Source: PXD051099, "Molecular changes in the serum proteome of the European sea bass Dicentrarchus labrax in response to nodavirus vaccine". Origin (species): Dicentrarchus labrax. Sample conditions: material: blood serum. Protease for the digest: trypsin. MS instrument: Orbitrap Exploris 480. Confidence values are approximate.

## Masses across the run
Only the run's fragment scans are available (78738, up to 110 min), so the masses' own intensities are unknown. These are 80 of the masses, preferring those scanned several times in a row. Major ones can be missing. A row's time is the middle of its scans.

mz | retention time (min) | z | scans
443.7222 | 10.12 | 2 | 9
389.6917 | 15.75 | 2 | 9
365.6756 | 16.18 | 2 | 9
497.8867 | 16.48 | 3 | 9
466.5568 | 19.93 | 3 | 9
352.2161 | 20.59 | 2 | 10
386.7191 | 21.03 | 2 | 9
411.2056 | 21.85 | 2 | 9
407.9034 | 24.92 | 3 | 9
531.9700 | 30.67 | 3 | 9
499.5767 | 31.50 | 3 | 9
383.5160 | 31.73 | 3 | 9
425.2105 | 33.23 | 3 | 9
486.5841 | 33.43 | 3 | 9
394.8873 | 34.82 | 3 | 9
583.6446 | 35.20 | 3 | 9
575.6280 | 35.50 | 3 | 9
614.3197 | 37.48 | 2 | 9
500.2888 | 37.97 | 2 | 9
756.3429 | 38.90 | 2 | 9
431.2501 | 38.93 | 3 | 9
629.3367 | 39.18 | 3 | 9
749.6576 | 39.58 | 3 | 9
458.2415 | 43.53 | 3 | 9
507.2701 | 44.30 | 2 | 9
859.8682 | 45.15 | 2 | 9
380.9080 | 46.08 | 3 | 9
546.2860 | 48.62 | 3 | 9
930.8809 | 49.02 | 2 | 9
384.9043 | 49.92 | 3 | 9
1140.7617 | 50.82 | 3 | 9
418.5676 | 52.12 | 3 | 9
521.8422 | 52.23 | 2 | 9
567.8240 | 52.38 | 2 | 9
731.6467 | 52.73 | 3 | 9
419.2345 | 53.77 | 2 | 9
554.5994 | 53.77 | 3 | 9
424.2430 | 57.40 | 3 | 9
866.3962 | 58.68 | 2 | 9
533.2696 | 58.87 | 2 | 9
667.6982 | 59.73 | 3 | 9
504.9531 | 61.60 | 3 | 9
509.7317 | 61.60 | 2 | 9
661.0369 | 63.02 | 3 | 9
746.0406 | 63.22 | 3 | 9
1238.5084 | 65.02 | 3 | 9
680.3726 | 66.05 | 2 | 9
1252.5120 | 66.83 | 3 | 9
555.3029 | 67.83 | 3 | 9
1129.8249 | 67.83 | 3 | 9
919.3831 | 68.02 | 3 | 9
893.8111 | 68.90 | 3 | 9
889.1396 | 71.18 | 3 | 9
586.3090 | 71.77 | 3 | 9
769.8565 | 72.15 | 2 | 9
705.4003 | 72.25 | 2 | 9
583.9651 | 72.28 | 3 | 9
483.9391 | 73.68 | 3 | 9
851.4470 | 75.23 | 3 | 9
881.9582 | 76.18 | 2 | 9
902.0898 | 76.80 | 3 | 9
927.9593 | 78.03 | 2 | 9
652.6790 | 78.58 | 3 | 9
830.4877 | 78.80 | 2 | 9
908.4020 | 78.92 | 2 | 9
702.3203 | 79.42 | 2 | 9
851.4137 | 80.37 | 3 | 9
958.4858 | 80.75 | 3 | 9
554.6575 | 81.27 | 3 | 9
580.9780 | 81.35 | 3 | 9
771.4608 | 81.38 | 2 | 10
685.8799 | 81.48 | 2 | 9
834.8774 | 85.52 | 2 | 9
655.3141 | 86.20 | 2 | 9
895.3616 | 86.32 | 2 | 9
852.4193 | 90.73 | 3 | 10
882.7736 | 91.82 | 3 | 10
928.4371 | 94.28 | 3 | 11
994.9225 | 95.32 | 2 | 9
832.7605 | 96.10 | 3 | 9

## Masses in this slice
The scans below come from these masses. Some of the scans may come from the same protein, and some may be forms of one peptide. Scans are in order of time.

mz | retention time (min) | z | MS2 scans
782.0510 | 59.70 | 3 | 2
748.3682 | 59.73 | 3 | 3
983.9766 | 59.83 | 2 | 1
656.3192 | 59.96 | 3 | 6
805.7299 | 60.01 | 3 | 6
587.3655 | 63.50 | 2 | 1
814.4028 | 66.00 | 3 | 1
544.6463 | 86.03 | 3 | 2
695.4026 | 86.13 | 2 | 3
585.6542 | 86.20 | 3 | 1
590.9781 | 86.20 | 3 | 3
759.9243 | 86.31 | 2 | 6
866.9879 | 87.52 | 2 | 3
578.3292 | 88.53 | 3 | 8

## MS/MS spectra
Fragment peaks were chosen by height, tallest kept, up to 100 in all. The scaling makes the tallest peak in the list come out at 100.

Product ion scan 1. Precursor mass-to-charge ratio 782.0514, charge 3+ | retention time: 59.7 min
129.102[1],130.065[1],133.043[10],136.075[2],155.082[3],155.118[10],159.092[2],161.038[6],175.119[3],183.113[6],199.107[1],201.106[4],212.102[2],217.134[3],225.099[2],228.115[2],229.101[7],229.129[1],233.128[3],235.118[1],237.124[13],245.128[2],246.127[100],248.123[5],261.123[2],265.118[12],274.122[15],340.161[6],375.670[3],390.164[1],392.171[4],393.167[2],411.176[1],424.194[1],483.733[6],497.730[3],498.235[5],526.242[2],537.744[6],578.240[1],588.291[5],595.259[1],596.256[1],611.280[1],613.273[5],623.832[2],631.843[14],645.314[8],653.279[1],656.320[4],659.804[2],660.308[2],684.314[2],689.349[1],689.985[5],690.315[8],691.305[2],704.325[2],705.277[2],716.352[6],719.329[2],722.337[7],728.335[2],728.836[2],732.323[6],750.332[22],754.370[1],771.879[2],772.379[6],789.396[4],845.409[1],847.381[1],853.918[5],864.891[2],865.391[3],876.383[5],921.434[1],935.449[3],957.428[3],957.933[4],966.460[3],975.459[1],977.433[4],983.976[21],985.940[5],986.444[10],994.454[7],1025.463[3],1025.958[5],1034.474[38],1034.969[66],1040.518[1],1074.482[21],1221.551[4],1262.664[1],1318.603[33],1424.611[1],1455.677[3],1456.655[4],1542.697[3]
Sequence: TYIPYEAEDPVEC(+57.02)LHVRPR (90%)
From: Alpha-2-macroglobulin (LOC127362165, A0A8P4G730)
Identified fragments: [(133.043, "Imm-C(cam)"), (136.075, "Imm-Y"), (175.119, "y1"), (237.124, "a2"), (265.118, "b2"), (631.843, "y10++"), (656.320, "y16+++"), (789.396, "y13++"), (845.409, "y14-NH3++"), (853.918, "y14++"), (935.449, "y15++"), (975.459, "y16-NH3++"), (983.976, "y16++"), (1040.518, "y17++")]

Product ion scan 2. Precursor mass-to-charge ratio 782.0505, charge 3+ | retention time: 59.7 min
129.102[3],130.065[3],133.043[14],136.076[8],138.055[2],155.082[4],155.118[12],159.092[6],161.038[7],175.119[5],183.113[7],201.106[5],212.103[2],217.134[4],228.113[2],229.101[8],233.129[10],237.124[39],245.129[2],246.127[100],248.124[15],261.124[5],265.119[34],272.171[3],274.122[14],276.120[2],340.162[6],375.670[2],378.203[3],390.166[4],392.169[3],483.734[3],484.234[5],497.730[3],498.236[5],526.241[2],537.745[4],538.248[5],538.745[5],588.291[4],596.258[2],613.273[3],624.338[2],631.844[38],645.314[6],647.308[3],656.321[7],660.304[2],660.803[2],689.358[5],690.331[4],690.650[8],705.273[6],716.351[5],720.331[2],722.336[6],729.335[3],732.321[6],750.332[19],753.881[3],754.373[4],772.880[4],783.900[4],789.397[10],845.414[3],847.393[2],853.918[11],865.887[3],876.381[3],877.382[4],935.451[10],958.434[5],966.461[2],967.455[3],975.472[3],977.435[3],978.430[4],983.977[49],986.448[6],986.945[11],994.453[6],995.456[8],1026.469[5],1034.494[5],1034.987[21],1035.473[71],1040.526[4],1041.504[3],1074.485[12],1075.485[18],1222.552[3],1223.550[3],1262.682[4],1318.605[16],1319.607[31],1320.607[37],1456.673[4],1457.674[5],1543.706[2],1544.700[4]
Same precursor as scan 1 and at about the same time. Recurring here: scan 1's y1, y10++, y13++, y14++, y15++, y16++, y16+++ and y17++.
Sequence: TYIPYEAEDPVEC(+57.02)LHVRPR (99%)
From: Alpha-2-macroglobulin (LOC127362165, A0A8P4G730)
Identified fragments: [(133.043, "Imm-C(cam)"), (136.076, "Imm-Y"), (175.119, "y1"), (237.124, "a2"), (265.119, "b2"), (272.171, "y2"), (378.203, "b3"), (390.166, "int. PYE"), (631.844, "y10++"), (656.321, "y16+++"), (689.358, "y11++"), (705.273, "int. PYEAED"), (753.881, "y12++"), (789.397, "y13++"), (853.918, "y14++"), (935.451, "y15++"), (975.472, "y16-NH3++"), (983.977, "y16++"), (1040.526, "y17++"), (1262.682, "y10")]

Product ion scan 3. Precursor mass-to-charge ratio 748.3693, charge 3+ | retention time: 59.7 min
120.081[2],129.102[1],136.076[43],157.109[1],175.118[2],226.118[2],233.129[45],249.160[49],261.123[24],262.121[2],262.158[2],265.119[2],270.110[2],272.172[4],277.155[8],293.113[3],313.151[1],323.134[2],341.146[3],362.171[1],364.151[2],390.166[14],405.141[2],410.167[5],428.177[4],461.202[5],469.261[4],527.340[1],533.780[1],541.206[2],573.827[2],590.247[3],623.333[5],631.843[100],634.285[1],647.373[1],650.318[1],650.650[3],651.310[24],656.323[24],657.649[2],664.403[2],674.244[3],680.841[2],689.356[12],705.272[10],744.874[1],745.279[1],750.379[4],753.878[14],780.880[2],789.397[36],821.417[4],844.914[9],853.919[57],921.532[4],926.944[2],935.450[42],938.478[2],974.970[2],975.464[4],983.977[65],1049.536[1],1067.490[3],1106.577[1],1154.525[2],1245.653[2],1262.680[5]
Relative to scan 2, the neutral mass is about 101.04 Da lighter. Recurring here: that scan's y10++, y11++, y12++, y13++, y14++, y15++, y16++ and y16+++. Shifted by that mass: that scan's b3 to 277.155 (b2 here).
Sequence: YIPYEAEDPVEC(+57.02)LHVRPR (99%)
From: Alpha-2-macroglobulin (LOC127362165, A0A8P4G730)
Identified fragments: [(136.076, "Imm-Y"), (157.109, "y1-H2O"), (175.118, "y1"), (233.129, "int. PY-CO"), (249.160, "a2"), (261.123, "int. PY"), (265.119, "int. YE-CO"), (272.172, "y2"), (277.155, "b2"), (293.113, "int. YE"), (364.151, "int. YEA"), (390.166, "int. PYE"), (461.202, "int. PYEA"), (469.261, "y7++"), (527.340, "y4"), (533.780, "y8++"), (590.247, "int. PYEAE"), (623.333, "y10-NH3++"), (631.843, "y10++"), (647.373, "y5-NH3"), (656.323, "y16+++"), (664.403, "y5"), (680.841, "y11-NH3++"), (689.356, "y11++"), (705.272, "int. PYEAED"), (744.874, "y12-H2O++"), (753.878, "y12++"), (780.880, "y13-NH3++"), (789.397, "y13++"), (844.914, "y14-H2O++"), (853.919, "y14++"), (926.944, "y15-NH3++"), (935.450, "y15++"), (974.970, "y16-H2O++"), (975.464, "y16-NH3++"), (983.977, "y16++"), (1049.536, "y8-NH3"), (1245.653, "y10-NH3"), (1262.680, "y10")]

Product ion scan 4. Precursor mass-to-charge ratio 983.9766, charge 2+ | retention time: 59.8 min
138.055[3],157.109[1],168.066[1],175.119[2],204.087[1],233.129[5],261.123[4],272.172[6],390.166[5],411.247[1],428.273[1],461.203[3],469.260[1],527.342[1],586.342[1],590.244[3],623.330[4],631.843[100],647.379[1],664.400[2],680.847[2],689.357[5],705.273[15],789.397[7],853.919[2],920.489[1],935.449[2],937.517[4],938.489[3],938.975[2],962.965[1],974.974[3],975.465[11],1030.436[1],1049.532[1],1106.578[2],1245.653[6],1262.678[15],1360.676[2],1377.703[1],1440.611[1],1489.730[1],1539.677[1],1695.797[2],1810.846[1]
Against scan 3, this peptide measures about 276.15 Da lighter. Shared peaks include scan 3's y4, y5, y10, y10++, y11++, y13++, y14++ and y15++.
Sequence: PYEAEDPVEC(+57.02)LHVRPR (99%)
From: Alpha-2-macroglobulin (LOC127362165, A0A8P4G730)
Identified fragments: [(157.109, "y1-H2O"), (175.119, "y1"), (233.129, "a2"), (261.123, "b2"), (272.172, "y2"), (390.166, "b3"), (411.247, "y3-NH3"), (428.273, "y3"), (461.203, "b4"), (527.342, "y4"), (590.244, "b5"), (623.330, "y10-NH3++"), (631.843, "y10++"), (647.379, "y5-NH3"), (664.400, "y5"), (680.847, "y11-NH3++"), (689.357, "y11++"), (705.273, "b6"), (789.397, "y13++"), (853.919, "y14++"), (920.489, "y7-NH3"), (935.449, "y15++"), (937.517, "y7"), (974.974, "parent-H2O++"), (975.465, "parent-NH3++"), (1030.436, "b9"), (1049.532, "y8-NH3"), (1245.653, "y10-NH3"), (1262.678, "y10"), (1360.676, "y11-NH3"), (1377.703, "y11"), (1440.611, "b12"), (1489.730, "y12-NH3"), (1539.677, "b13")]

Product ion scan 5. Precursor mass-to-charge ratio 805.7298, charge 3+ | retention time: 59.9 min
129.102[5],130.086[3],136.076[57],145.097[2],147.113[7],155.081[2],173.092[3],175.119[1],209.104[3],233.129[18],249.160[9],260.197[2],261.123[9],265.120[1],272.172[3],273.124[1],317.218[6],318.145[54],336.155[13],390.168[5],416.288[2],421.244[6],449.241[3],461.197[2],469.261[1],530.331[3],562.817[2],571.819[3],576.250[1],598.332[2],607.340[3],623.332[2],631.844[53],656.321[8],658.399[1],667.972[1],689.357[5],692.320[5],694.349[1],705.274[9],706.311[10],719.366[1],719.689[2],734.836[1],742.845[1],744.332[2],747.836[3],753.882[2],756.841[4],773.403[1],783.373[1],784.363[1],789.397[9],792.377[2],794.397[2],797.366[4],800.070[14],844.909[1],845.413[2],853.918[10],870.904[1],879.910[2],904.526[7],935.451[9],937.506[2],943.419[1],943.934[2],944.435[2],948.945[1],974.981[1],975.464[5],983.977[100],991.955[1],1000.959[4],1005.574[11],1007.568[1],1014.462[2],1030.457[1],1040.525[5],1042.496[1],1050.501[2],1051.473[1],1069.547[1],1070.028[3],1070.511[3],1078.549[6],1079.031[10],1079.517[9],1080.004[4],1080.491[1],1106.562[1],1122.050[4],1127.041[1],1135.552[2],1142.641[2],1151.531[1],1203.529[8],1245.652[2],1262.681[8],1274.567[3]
Against scan 1, this peptide measures about 71.04 Da heavier. The peaks in common include that scan's y1, y10++, y13++, y14++, y15++, y16++ and y17++. Shifted by that mass: that scan's b2 to 336.155 (b3 here).
Sequence: ATYIPYEAEDPVEC(+57.02)LHVRPR (99%)
From: Alpha-2-macroglobulin (LOC127362165, A0A8P4G730)
Identified fragments: [(136.076, "Imm-Y"), (145.097, "a2"), (155.081, "b2-H2O"), (173.092, "b2"), (175.119, "y1"), (233.129, "int. PY-CO"), (261.123, "int. PY"), (265.120, "int. TY"), (272.172, "y2"), (318.145, "b3-H2O"), (336.155, "b3"), (390.168, "int. PYE"), (421.244, "a4"), (449.241, "b4"), (469.261, "y7++"), (623.332, "y10-NH3++"), (631.844, "y10++"), (689.357, "y11++"), (705.274, "int. PYEAED"), (753.882, "y12++"), (789.397, "y13++"), (844.909, "y14-H2O++"), (845.413, "y14-NH3++"), (853.918, "y14++"), (935.451, "y15++"), (975.464, "y16-NH3++"), (983.977, "y16++"), (1040.525, "y17++"), (1122.050, "y18++"), (1245.652, "y10-NH3"), (1262.681, "y10")]

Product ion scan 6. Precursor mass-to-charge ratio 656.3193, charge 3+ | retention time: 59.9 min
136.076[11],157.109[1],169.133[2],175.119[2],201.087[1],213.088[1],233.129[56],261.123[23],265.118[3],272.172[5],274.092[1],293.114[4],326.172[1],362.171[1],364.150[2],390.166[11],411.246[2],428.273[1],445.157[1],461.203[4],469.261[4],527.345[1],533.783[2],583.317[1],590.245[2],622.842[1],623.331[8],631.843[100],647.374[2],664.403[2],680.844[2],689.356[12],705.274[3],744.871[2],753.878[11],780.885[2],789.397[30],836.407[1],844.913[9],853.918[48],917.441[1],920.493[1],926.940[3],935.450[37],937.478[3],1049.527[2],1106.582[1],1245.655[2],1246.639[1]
Same neutral mass as scan 4, at another charge and at about the same time. Recurring here: that scan's y3, y4, y5, y10++, y11++, y13++, y14++ and y15++.
Sequence: PYEAEDPVEC(+57.02)LHVRPR (99%)
From: Alpha-2-macroglobulin (LOC127362165, A0A8P4G730)
Identified fragments: [(136.076, "Imm-Y"), (157.109, "y1-H2O"), (175.119, "y1"), (201.087, "int. EA"), (213.088, "int. DP"), (233.129, "a2"), (261.123, "b2"), (265.118, "int. YE-CO"), (272.172, "y2"), (293.114, "int. YE"), (326.172, "int. PVE"), (362.171, "a3"), (364.150, "int. YEA"), (390.166, "b3"), (411.246, "y3-NH3"), (428.273, "y3"), (445.157, "int. EAED"), (461.203, "b4"), (469.261, "y7++"), (527.345, "y4"), (533.783, "y8++"), (583.317, "y9++"), (590.245, "b5"), (622.842, "y10-H2O++"), (623.331, "y10-NH3++"), (631.843, "y10++"), (647.374, "y5-NH3"), (664.403, "y5"), (680.844, "y11-NH3++"), (689.356, "y11++"), (705.274, "b6"), (744.871, "y12-H2O++"), (753.878, "y12++"), (780.885, "y13-NH3++"), (789.397, "y13++"), (844.913, "y14-H2O++"), (853.918, "y14++"), (920.493, "y7-NH3"), (926.940, "y15-NH3++"), (935.450, "y15++"), (1049.527, "y8-NH3"), (1245.655, "y10-NH3")]

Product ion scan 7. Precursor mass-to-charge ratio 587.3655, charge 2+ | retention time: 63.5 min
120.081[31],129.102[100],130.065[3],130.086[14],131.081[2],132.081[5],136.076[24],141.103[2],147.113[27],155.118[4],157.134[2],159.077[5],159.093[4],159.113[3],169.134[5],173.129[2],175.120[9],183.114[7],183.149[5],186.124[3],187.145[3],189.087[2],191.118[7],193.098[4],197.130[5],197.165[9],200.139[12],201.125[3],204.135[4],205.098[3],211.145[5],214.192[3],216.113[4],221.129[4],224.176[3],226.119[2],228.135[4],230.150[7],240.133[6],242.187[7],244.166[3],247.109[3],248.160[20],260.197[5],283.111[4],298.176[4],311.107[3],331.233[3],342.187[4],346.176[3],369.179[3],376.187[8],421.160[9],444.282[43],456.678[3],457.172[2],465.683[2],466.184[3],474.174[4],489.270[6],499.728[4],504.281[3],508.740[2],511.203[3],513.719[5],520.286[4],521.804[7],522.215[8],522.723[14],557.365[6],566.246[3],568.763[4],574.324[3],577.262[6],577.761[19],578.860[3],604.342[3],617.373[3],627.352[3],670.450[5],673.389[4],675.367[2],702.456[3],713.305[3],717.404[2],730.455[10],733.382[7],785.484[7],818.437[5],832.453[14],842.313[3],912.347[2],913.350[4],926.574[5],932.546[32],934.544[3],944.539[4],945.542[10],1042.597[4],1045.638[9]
Sequence: KIFDLLPVTK (99%)
From: Alpha-2-macroglobulin (LOC127362165, A0A8P4G730)
Identified fragments: [(120.081, "Imm-F"), (129.102, "y1-H2O"), (130.086, "y1-NH3"), (147.113, "y1"), (214.192, "a2"), (224.176, "b2-H2O"), (230.150, "y2-H2O"), (242.187, "b2"), (248.160, "y2"), (298.176, "int. PVT"), (376.187, "int. IFD"), (444.282, "y4"), (489.270, "int. IFDL"), (504.281, "b4"), (557.365, "y5"), (578.860, "parent-NH3++"), (617.373, "b5"), (670.450, "y6"), (702.456, "a6"), (730.455, "b6"), (785.484, "y7"), (926.574, "b8"), (932.546, "y8"), (1045.638, "y9")]

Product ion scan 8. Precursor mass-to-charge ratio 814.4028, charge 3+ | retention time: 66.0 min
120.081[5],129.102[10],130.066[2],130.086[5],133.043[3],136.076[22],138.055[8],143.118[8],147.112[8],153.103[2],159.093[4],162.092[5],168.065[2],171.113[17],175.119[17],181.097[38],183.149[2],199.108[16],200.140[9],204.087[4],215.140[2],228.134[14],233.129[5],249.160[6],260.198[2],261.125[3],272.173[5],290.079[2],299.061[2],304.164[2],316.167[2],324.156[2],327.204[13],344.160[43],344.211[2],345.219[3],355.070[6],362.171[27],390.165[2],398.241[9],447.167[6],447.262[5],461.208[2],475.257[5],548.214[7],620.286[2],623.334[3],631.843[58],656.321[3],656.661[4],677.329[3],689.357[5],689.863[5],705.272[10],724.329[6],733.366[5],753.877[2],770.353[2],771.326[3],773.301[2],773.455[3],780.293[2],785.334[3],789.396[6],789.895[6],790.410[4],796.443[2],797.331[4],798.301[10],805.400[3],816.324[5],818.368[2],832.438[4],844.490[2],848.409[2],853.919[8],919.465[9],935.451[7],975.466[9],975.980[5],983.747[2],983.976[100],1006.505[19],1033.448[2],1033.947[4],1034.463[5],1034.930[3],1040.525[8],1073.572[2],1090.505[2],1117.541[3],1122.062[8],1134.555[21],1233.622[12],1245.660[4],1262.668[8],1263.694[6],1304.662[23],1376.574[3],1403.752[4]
Compared with scan 5, this peptide measures about 26.02 Da heavier. The peaks in common include that scan's y10, y10++, y11++, y12++, y13++, y14++, y16++ and y17++. Moved by the same mass: that scan's b2 to 199.108, b3 to 362.171, b4 to 475.257.
Sequence: (+26.02)-ATYIPYEAEDPVEC(+57.02)LHVRPR (85%)
From: Alpha-2-macroglobulin (LOC127362165, A0A8P4G730)
Identified fragments: [(133.043, "Imm-C(cam)"), (136.076, "Imm-Y"), (171.113, "a2"), (175.119, "y1"), (181.097, "b2-H2O"), (199.108, "b2"), (233.129, "int. PY-CO"), (261.125, "int. PY"), (272.173, "y2"), (290.079, "int. EC(+57.02)"), (344.160, "b3-H2O"), (362.171, "b3"), (390.165, "int. PYE"), (447.262, "a4"), (475.257, "b4"), (623.334, "y10-NH3++"), (631.843, "y10++"), (689.357, "y11++"), (689.863, "y11++ isotope"), (705.272, "int. PYEAED"), (753.877, "y12++"), (789.396, "y13++"), (789.895, "y13++ isotope"), (853.919, "y14++"), (935.451, "b8"), (975.466, "y16-NH3++"), (983.976, "y16++"), (1040.525, "y17++"), (1245.660, "y10-NH3"), (1262.668, "y10")]

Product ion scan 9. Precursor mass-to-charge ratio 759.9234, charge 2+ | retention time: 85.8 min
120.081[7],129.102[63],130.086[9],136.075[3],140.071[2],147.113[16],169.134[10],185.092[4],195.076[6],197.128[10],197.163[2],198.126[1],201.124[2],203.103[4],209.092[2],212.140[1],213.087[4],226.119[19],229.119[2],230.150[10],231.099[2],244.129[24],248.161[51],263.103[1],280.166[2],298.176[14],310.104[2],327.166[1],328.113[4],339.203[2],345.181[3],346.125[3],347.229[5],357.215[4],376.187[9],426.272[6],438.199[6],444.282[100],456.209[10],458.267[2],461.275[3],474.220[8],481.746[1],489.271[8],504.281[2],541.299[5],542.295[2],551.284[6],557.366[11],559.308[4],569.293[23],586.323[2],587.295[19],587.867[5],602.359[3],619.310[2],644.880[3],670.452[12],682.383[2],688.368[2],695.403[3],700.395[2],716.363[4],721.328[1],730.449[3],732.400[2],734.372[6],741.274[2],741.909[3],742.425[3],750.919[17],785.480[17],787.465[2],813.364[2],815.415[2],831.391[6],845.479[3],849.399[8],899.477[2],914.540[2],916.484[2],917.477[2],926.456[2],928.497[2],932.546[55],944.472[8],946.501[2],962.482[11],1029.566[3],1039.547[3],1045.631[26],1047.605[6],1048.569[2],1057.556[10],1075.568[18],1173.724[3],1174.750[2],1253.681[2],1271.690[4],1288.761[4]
Against scan 7, the neutral mass is about 345.12 Da heavier. The peaks in common include scan 7's y1, y2, y4, y5, y6, y7, y8 and y9. Moved by the same mass: that scan's b4 to 849.399 (b7 here), b5 to 962.482 (b8 here), b6 to 1075.568 (b9 here), b8 to 1271.690 (b11 here).
Sequence: ETDKIFDLLPVTK (99%)
From: Alpha-2-macroglobulin (LOC127362165, A0A8P4G730)
Identified fragments: [(120.081, "Imm-F"), (129.102, "y1-H2O"), (130.086, "y1-NH3"), (147.113, "y1"), (169.134, "int. PV-CO"), (197.128, "int. PV"), (201.124, "int. VT"), (203.103, "a2"), (213.087, "b2-H2O"), (229.119, "int. DL"), (230.150, "y2-H2O"), (231.099, "b2"), (244.129, "int. DK"), (248.161, "y2"), (263.103, "int. FD"), (280.166, "int. PVT-H2O"), (298.176, "int. PVT"), (328.113, "b3-H2O"), (346.125, "b3"), (347.229, "y3"), (357.215, "int. DKI"), (376.187, "int. IFD"), (426.272, "y4-H2O"), (444.282, "y4"), (456.209, "b4-H2O"), (458.267, "y8-NH3++"), (474.220, "b4"), (481.746, "b8++"), (489.271, "int. IFDL"), (504.281, "int. DKIF"), (557.366, "y5"), (569.293, "b5-H2O"), (644.880, "y11++"), (670.452, "y6"), (695.403, "y12++"), (716.363, "b6-H2O"), (734.372, "b6"), (750.919, "parent-H2O++"), (785.480, "y7"), (831.391, "b7-H2O"), (849.399, "b7"), (914.540, "y8-H2O"), (932.546, "y8"), (944.472, "b8-H2O"), (962.482, "b8"), (1045.631, "y9"), (1057.556, "b9-H2O"), (1075.568, "b9"), (1173.724, "y10"), (1253.681, "b11-H2O"), (1271.690, "b11"), (1288.761, "y11")]

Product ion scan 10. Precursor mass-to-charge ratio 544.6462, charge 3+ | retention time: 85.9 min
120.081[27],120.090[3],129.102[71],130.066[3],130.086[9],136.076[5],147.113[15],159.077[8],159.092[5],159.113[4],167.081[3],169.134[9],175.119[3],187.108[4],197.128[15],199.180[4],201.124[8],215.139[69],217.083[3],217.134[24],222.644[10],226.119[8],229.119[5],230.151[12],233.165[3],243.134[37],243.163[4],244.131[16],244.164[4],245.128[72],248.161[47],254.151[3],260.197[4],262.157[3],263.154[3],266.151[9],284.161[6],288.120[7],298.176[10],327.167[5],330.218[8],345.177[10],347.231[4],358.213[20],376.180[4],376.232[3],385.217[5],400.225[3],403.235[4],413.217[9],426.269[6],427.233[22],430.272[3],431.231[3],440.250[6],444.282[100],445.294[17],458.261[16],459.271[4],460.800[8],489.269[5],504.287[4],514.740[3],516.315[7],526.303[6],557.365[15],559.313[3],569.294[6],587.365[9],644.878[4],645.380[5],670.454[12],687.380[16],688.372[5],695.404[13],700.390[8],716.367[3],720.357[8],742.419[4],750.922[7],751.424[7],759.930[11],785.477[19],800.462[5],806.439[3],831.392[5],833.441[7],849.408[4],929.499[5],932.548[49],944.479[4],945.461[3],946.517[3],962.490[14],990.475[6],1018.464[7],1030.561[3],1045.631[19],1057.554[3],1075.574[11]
Against scan 9, the neutral mass is about 113.08 Da heavier. Shared peaks include scan 9's y4, y5, y6, y7, y8, y9, y11++ and y12++. Shifted by that mass: that scan's b7 to 962.490 (b8 here), b8 to 1075.574 (b9 here).
Sequence: LETDKIFDLLPVTK (99%)
From: Alpha-2-macroglobulin (LOC127362165, A0A8P4G730)
Identified fragments: [(120.081, "Imm-F"), (129.102, "y1-H2O"), (130.086, "y1-NH3"), (147.113, "y1"), (169.134, "int. PV-CO"), (197.128, "int. PV"), (201.124, "int. VT"), (215.139, "a2"), (217.083, "int. TD"), (222.644, "y4++"), (229.119, "int. DL"), (230.151, "y2-H2O"), (243.134, "b2"), (244.131, "int. DK"), (248.161, "y2"), (298.176, "int. PVT"), (327.167, "int. TDK-H2O"), (345.177, "int. TDK"), (347.231, "y3"), (426.269, "y4-H2O"), (444.282, "y4"), (458.261, "y8-NH3++"), (489.269, "int. IFDL"), (557.365, "y5"), (569.294, "b5-H2O"), (587.365, "y10++"), (644.878, "y11++"), (645.380, "y11++ isotope"), (670.454, "y6"), (695.404, "y12++"), (700.390, "b6"), (750.922, "y13-H2O++"), (751.424, "y13-H2O++ isotope"), (759.930, "y13++"), (785.477, "y7"), (932.548, "y8"), (944.479, "b8-H2O"), (945.461, "b8-NH3"), (962.490, "b8"), (1045.631, "y9"), (1057.554, "b9-H2O"), (1075.574, "b9")]

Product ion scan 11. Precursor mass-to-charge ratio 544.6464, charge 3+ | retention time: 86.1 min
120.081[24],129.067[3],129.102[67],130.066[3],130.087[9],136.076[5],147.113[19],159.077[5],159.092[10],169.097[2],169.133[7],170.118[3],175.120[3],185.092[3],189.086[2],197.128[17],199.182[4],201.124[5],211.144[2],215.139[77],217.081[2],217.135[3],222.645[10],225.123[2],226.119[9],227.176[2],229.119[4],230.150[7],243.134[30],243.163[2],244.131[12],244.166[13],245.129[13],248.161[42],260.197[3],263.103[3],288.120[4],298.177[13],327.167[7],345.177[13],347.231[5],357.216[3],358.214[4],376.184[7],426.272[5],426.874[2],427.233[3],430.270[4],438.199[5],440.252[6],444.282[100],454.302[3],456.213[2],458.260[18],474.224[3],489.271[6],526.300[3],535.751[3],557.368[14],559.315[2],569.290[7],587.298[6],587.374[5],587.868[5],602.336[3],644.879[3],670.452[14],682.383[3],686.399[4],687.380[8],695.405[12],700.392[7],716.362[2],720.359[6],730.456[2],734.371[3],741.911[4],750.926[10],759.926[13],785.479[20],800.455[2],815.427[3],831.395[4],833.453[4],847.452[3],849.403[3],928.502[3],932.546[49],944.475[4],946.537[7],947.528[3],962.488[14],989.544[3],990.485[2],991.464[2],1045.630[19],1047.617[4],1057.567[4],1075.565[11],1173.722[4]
Same precursor as scan 10 and at about the same time. The peaks in common include scan 10's y6, y7, y8, y9, y10++, y11++, y12++ and y13++.
Sequence: LETDKIFDLLPVTK (99%)
From: Alpha-2-macroglobulin (LOC127362165, A0A8P4G730)
Identified fragments: [(120.081, "Imm-F"), (129.102, "y1-H2O"), (130.087, "y1-NH3"), (147.113, "y1"), (169.133, "int. PV-CO"), (189.086, "int. TD-CO"), (197.128, "int. PV"), (199.182, "int. LL-CO"), (201.124, "int. VT"), (211.144, "int. LP"), (215.139, "a2"), (217.081, "int. TD"), (222.645, "y4++"), (225.123, "b2-H2O"), (227.176, "int. LL"), (229.119, "int. DL"), (230.150, "y2-H2O"), (243.134, "b2"), (244.131, "int. DK"), (248.161, "y2"), (263.103, "int. FD"), (298.177, "int. PVT"), (327.167, "int. TDK-H2O"), (345.177, "int. TDK"), (347.231, "y3"), (357.216, "int. DKI"), (376.184, "int. IFD"), (426.272, "y4-H2O"), (444.282, "y4"), (458.260, "y8-NH3++"), (474.224, "int. ETDK"), (489.271, "int. IFDL"), (557.368, "y5"), (569.290, "b5-H2O"), (587.298, "b5"), (587.374, "y10++"), (644.879, "y11++"), (670.452, "y6"), (682.383, "b6-H2O"), (686.399, "y12-H2O++"), (695.405, "y12++"), (700.392, "b6"), (750.926, "y13-H2O++"), (759.926, "y13++"), (785.479, "y7"), (847.452, "b7"), (932.546, "y8"), (944.475, "b8-H2O"), (962.488, "b8"), (1045.630, "y9"), (1057.567, "b9-H2O"), (1075.565, "b9"), (1173.722, "y10")]

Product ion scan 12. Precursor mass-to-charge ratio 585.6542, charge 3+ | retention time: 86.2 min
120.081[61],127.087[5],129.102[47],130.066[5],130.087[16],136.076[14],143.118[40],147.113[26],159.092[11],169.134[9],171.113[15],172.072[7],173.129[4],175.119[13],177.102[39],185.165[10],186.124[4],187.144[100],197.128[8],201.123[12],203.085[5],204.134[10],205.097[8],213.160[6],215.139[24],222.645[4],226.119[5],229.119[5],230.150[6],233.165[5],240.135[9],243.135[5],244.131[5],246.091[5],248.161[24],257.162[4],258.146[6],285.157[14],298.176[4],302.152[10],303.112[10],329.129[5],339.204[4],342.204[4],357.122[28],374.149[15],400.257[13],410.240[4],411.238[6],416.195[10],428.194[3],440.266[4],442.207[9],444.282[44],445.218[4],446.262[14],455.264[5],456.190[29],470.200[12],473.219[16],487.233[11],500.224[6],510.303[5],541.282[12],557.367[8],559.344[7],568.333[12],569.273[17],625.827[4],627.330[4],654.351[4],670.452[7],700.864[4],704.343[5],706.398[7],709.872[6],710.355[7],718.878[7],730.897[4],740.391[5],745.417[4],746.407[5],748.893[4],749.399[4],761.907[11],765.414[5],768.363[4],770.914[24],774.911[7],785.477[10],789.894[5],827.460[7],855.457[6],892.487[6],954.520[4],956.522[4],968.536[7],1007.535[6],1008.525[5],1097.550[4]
Compared with scan 11, the neutral mass is about 123.02 Da heavier. Recurring here: that scan's y1, y2, y4, y4++, y5, y6 and y7. Shifted by that mass, divided by the ion's charge: that scan's y11++ to 706.398 (y12++ here).
Sequence: TLETDKIFDLLPVTK and a sodium ion in place of a proton (+21.982 Da), position not fixed by the fragments (90%)
From: Alpha-2-macroglobulin (LOC127362165, A0A8P4G730)
Identified fragments: [(120.081, "Imm-F"), (129.102, "y1-H2O"), (130.087, "y1-NH3"), (147.113, "y1"), (187.144, "a2"), (197.128, "b2-H2O"), (215.139, "b2"), (222.645, "y4++"), (230.150, "y2-H2O"), (248.161, "y2"), (298.176, "int. PVT"), (342.204, "int. DLL"), (444.282, "y4"), (557.367, "y5"), (670.452, "y6"), (706.398, "y12++"), (761.907, "y13-H2O++"), (770.914, "y13++"), (785.477, "y7"), (827.460, "y14++")]

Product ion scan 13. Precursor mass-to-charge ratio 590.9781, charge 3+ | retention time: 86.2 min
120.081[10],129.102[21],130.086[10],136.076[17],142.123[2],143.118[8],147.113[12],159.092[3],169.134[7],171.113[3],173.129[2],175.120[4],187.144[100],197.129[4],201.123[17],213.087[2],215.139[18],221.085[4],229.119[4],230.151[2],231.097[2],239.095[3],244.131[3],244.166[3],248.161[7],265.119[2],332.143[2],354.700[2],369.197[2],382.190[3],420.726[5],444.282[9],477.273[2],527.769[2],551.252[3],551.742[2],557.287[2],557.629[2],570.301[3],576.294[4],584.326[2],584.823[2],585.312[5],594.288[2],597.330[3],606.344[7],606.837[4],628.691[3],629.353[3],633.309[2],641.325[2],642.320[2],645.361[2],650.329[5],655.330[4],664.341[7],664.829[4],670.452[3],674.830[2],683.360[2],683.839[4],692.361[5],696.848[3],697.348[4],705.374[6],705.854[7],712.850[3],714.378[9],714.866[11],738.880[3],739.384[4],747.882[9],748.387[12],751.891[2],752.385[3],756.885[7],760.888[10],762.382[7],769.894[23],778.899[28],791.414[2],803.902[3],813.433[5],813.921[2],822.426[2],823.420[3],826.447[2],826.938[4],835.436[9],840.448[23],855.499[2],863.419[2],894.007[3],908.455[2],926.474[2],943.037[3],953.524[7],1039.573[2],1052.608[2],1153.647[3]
Compared with scan 12, the neutral mass is about 15.97 Da heavier. Shared peaks include scan 12's b2, y1, y2, y4 and y6. Shifted by that mass, divided by the ion's charge: that scan's y12++ to 714.378, y13++ to 778.899, y14++ to 835.436.
Sequence: TLETDKIFDLLPVTK and a calcium ion in place of two protons (+37.947 Da), position not fixed by the fragments (90%)
From: Alpha-2-macroglobulin (LOC127362165, A0A8P4G730)
Identified fragments: [(120.081, "Imm-F"), (129.102, "y1-H2O"), (130.086, "y1-NH3"), (147.113, "y1"), (173.129, "int. VT-CO"), (187.144, "a2"), (197.129, "b2-H2O"), (201.123, "int. VT"), (213.087, "int. ET-H2O"), (215.139, "b2"), (230.151, "y2-H2O"), (231.097, "int. ET"), (244.131, "int. DK"), (248.161, "y2"), (444.282, "y4"), (551.252, "b9++"), (585.312, "parent-NH3+++"), (597.330, "y10-H2O++"), (606.344, "y10++"), (655.330, "b11-H2O++"), (670.452, "y6"), (705.374, "y12-H2O++"), (705.854, "y12-NH3++"), (712.850, "b12++"), (714.378, "y12++"), (762.382, "b13++"), (769.894, "y13-H2O++"), (778.899, "y13++"), (803.902, "b14-H2O++"), (823.420, "y7"), (826.447, "y14-H2O++"), (826.938, "y14-NH3++"), (835.436, "y14++")]

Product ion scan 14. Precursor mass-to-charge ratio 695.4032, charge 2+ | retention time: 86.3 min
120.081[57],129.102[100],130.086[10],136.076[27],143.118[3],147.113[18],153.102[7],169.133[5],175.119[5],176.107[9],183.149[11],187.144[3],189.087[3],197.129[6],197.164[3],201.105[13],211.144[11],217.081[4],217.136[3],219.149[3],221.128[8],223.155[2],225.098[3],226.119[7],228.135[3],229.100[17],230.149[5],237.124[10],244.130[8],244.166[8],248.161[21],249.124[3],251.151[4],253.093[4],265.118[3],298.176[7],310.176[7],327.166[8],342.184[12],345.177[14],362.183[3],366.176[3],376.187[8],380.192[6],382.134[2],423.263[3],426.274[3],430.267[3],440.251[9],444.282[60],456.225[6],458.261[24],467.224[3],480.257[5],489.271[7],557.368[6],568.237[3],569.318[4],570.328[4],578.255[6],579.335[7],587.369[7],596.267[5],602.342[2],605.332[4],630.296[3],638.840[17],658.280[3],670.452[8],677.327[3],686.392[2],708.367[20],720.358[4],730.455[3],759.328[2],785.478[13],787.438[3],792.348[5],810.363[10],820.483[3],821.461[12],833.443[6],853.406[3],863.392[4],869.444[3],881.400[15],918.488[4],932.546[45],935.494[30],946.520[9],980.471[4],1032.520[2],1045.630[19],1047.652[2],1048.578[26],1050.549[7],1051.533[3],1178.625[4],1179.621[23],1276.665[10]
Compared with scan 9, this peptide measures about 129.04 Da lighter. The peaks in common include that scan's y1, y2, y4, y5, y6, y7, y8 and y9. Shifted by that mass: that scan's b3 to 217.081 (b2 here), b4 to 345.177 (b3 here), b6 to 605.332 (b5 here), b7 to 720.358 (b6 here), b8 to 833.443 (b7 here).
Sequence: TDKIFDLLPVTK (99%)
From: Alpha-2-macroglobulin (LOC127362165, A0A8P4G730)
Identified fragments: [(120.081, "Imm-F"), (129.102, "y1-H2O"), (130.086, "y1-NH3"), (147.113, "y1"), (189.087, "a2"), (217.081, "b2"), (230.149, "y2-H2O"), (248.161, "y2"), (298.176, "int. PVT"), (327.166, "b3-H2O"), (345.177, "b3"), (376.187, "int. IFD"), (426.274, "y4-H2O"), (430.267, "a4"), (440.251, "b4-H2O"), (444.282, "y4"), (458.261, "b4"), (489.271, "int. IFDL"), (557.368, "y5"), (587.369, "y10++"), (605.332, "b5"), (670.452, "y6"), (686.392, "parent-H2O++"), (720.358, "b6"), (785.478, "y7"), (833.443, "b7"), (932.546, "y8"), (946.520, "b8"), (1045.630, "y9")]

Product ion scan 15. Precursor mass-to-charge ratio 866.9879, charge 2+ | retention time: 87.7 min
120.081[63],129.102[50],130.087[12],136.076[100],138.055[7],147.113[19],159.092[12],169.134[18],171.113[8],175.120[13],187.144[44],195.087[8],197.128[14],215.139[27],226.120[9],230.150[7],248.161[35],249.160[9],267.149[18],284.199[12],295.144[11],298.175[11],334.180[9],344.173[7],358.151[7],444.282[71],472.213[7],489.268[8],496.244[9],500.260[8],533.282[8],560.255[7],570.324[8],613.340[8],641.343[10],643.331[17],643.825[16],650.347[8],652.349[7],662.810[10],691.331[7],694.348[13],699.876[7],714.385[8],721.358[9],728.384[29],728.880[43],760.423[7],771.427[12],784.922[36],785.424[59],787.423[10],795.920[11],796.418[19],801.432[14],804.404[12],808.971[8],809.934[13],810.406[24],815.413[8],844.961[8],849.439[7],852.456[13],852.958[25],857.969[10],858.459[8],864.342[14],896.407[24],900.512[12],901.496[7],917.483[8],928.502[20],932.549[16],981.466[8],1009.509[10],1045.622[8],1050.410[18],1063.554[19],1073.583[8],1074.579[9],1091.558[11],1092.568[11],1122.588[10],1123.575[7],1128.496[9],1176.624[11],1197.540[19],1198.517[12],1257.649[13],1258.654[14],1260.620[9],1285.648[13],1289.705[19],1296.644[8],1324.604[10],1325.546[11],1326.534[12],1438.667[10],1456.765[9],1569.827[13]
Relative to scan 12, the neutral mass is about 21.98 Da lighter. Shared peaks include scan 12's b2, y1, y2 and y4.
Sequence: TLETDKIFDLLPVTK (99%)
From: Alpha-2-macroglobulin (LOC127362165, A0A8P4G730)
Identified fragments: [(120.081, "Imm-F"), (129.102, "y1-H2O"), (130.087, "y1-NH3"), (147.113, "y1"), (187.144, "a2"), (197.128, "b2-H2O"), (215.139, "b2"), (230.150, "y2-H2O"), (248.161, "y2"), (298.175, "int. PVT"), (444.282, "y4"), (489.268, "int. IFDL"), (560.255, "b5"), (784.922, "b14-H2O++"), (785.424, "b14-NH3++"), (801.432, "b7"), (857.969, "parent-H2O++"), (932.549, "y8"), (1045.622, "y9"), (1176.624, "b10"), (1289.705, "b11"), (1569.827, "b14-NH3")]

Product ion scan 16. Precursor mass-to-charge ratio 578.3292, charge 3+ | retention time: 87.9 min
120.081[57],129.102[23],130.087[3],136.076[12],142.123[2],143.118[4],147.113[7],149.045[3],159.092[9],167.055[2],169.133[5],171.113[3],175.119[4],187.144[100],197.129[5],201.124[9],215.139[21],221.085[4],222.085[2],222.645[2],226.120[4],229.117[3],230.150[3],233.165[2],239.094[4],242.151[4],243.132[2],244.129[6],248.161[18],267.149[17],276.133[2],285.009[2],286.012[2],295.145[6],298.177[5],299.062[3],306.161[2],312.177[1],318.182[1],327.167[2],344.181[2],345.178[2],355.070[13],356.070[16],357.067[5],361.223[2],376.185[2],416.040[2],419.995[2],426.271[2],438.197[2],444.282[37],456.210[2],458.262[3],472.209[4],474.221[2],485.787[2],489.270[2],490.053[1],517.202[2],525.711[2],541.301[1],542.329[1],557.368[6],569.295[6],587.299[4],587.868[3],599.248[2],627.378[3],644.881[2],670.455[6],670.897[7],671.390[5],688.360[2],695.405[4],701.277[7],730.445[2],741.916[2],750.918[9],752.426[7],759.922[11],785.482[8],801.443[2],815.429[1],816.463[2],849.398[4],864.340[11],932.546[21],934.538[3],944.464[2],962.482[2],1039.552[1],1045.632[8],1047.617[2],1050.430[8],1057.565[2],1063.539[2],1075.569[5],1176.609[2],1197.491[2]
The same neutral mass as scan 15, in a different charge state and at about the same time. The peaks in common include that scan's b2, b7, b10, y1, y2, y4, y8 and y9.
Sequence: TLETDKIFDLLPVTK (99%)
From: Alpha-2-macroglobulin (LOC127362165, A0A8P4G730)
Identified fragments: [(120.081, "Imm-F"), (129.102, "y1-H2O"), (130.087, "y1-NH3"), (147.113, "y1"), (187.144, "a2"), (197.129, "b2-H2O"), (201.124, "int. VT"), (215.139, "b2"), (222.645, "y4++"), (229.117, "int. DL"), (230.150, "y2-H2O"), (243.132, "int. LE"), (244.129, "int. DK"), (248.161, "y2"), (298.177, "int. PVT"), (327.167, "int. TDK-H2O"), (344.181, "b3"), (345.178, "int. TDK"), (376.185, "int. IFD"), (426.271, "y4-H2O"), (444.282, "y4"), (458.262, "y8-NH3++"), (474.221, "int. ETDK"), (489.270, "int. IFDL"), (557.368, "y5"), (644.881, "y11++"), (670.455, "y6"), (688.360, "b6"), (695.405, "y12++"), (750.918, "y13-H2O++"), (759.922, "y13++"), (785.482, "y7"), (801.443, "b7"), (816.463, "y14++"), (932.546, "y8"), (1045.632, "y9"), (1063.539, "b9"), (1176.609, "b10")]
Likely co-fragmented peptide: FFLGAFWYNDC(+57.02)HR (3+), giving y1 175.119, b2 295.145, y2 312.177, y3 472.209, y5 701.277, y6 864.340, y8 1197.491

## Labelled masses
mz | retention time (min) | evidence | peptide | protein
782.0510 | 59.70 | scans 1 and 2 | TYIPYEAEDPVEC(+57.02)LHVRPR | Alpha-2-macroglobulin (A0A8P4G730)
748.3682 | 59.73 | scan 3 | YIPYEAEDPVEC(+57.02)LHVRPR | Alpha-2-macroglobulin (A0A8P4G730)
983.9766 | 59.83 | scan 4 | PYEAEDPVEC(+57.02)LHVRPR | Alpha-2-macroglobulin (A0A8P4G730)
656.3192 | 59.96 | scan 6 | PYEAEDPVEC(+57.02)LHVRPR | Alpha-2-macroglobulin (A0A8P4G730)
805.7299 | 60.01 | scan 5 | ATYIPYEAEDPVEC(+57.02)LHVRPR | Alpha-2-macroglobulin (A0A8P4G730)
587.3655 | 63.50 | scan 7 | KIFDLLPVTK | Alpha-2-macroglobulin (A0A8P4G730)
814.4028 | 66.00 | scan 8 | (+26.02)-ATYIPYEAEDPVEC(+57.02)LHVRPR | Alpha-2-macroglobulin (A0A8P4G730)
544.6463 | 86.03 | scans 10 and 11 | LETDKIFDLLPVTK | Alpha-2-macroglobulin (A0A8P4G730)
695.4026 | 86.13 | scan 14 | TDKIFDLLPVTK | Alpha-2-macroglobulin (A0A8P4G730)
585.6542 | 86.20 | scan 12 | TLETDKIFDLLPVTK with a sodium ion in place of a proton (+21.982 Da) (unlocalised) | Alpha-2-macroglobulin (A0A8P4G730)
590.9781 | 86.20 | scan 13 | TLETDKIFDLLPVTK plus a calcium ion in place of two protons (+37.947 Da), site not determined | Alpha-2-macroglobulin (A0A8P4G730)
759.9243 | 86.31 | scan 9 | ETDKIFDLLPVTK | Alpha-2-macroglobulin (A0A8P4G730)
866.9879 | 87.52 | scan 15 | TLETDKIFDLLPVTK | Alpha-2-macroglobulin (A0A8P4G730)
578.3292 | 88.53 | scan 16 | TLETDKIFDLLPVTK | Alpha-2-macroglobulin (A0A8P4G730)

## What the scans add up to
- Scans 1, 2, 3, 4, 5, 6, 7, 8, 9, 10, 11, 12, 13, 14, 15 and 16: 9 peptides of Alpha-2-macroglobulin (LOC127362165, A0A8P4G730). These scans cover residues 623-657 of its 1460 residues.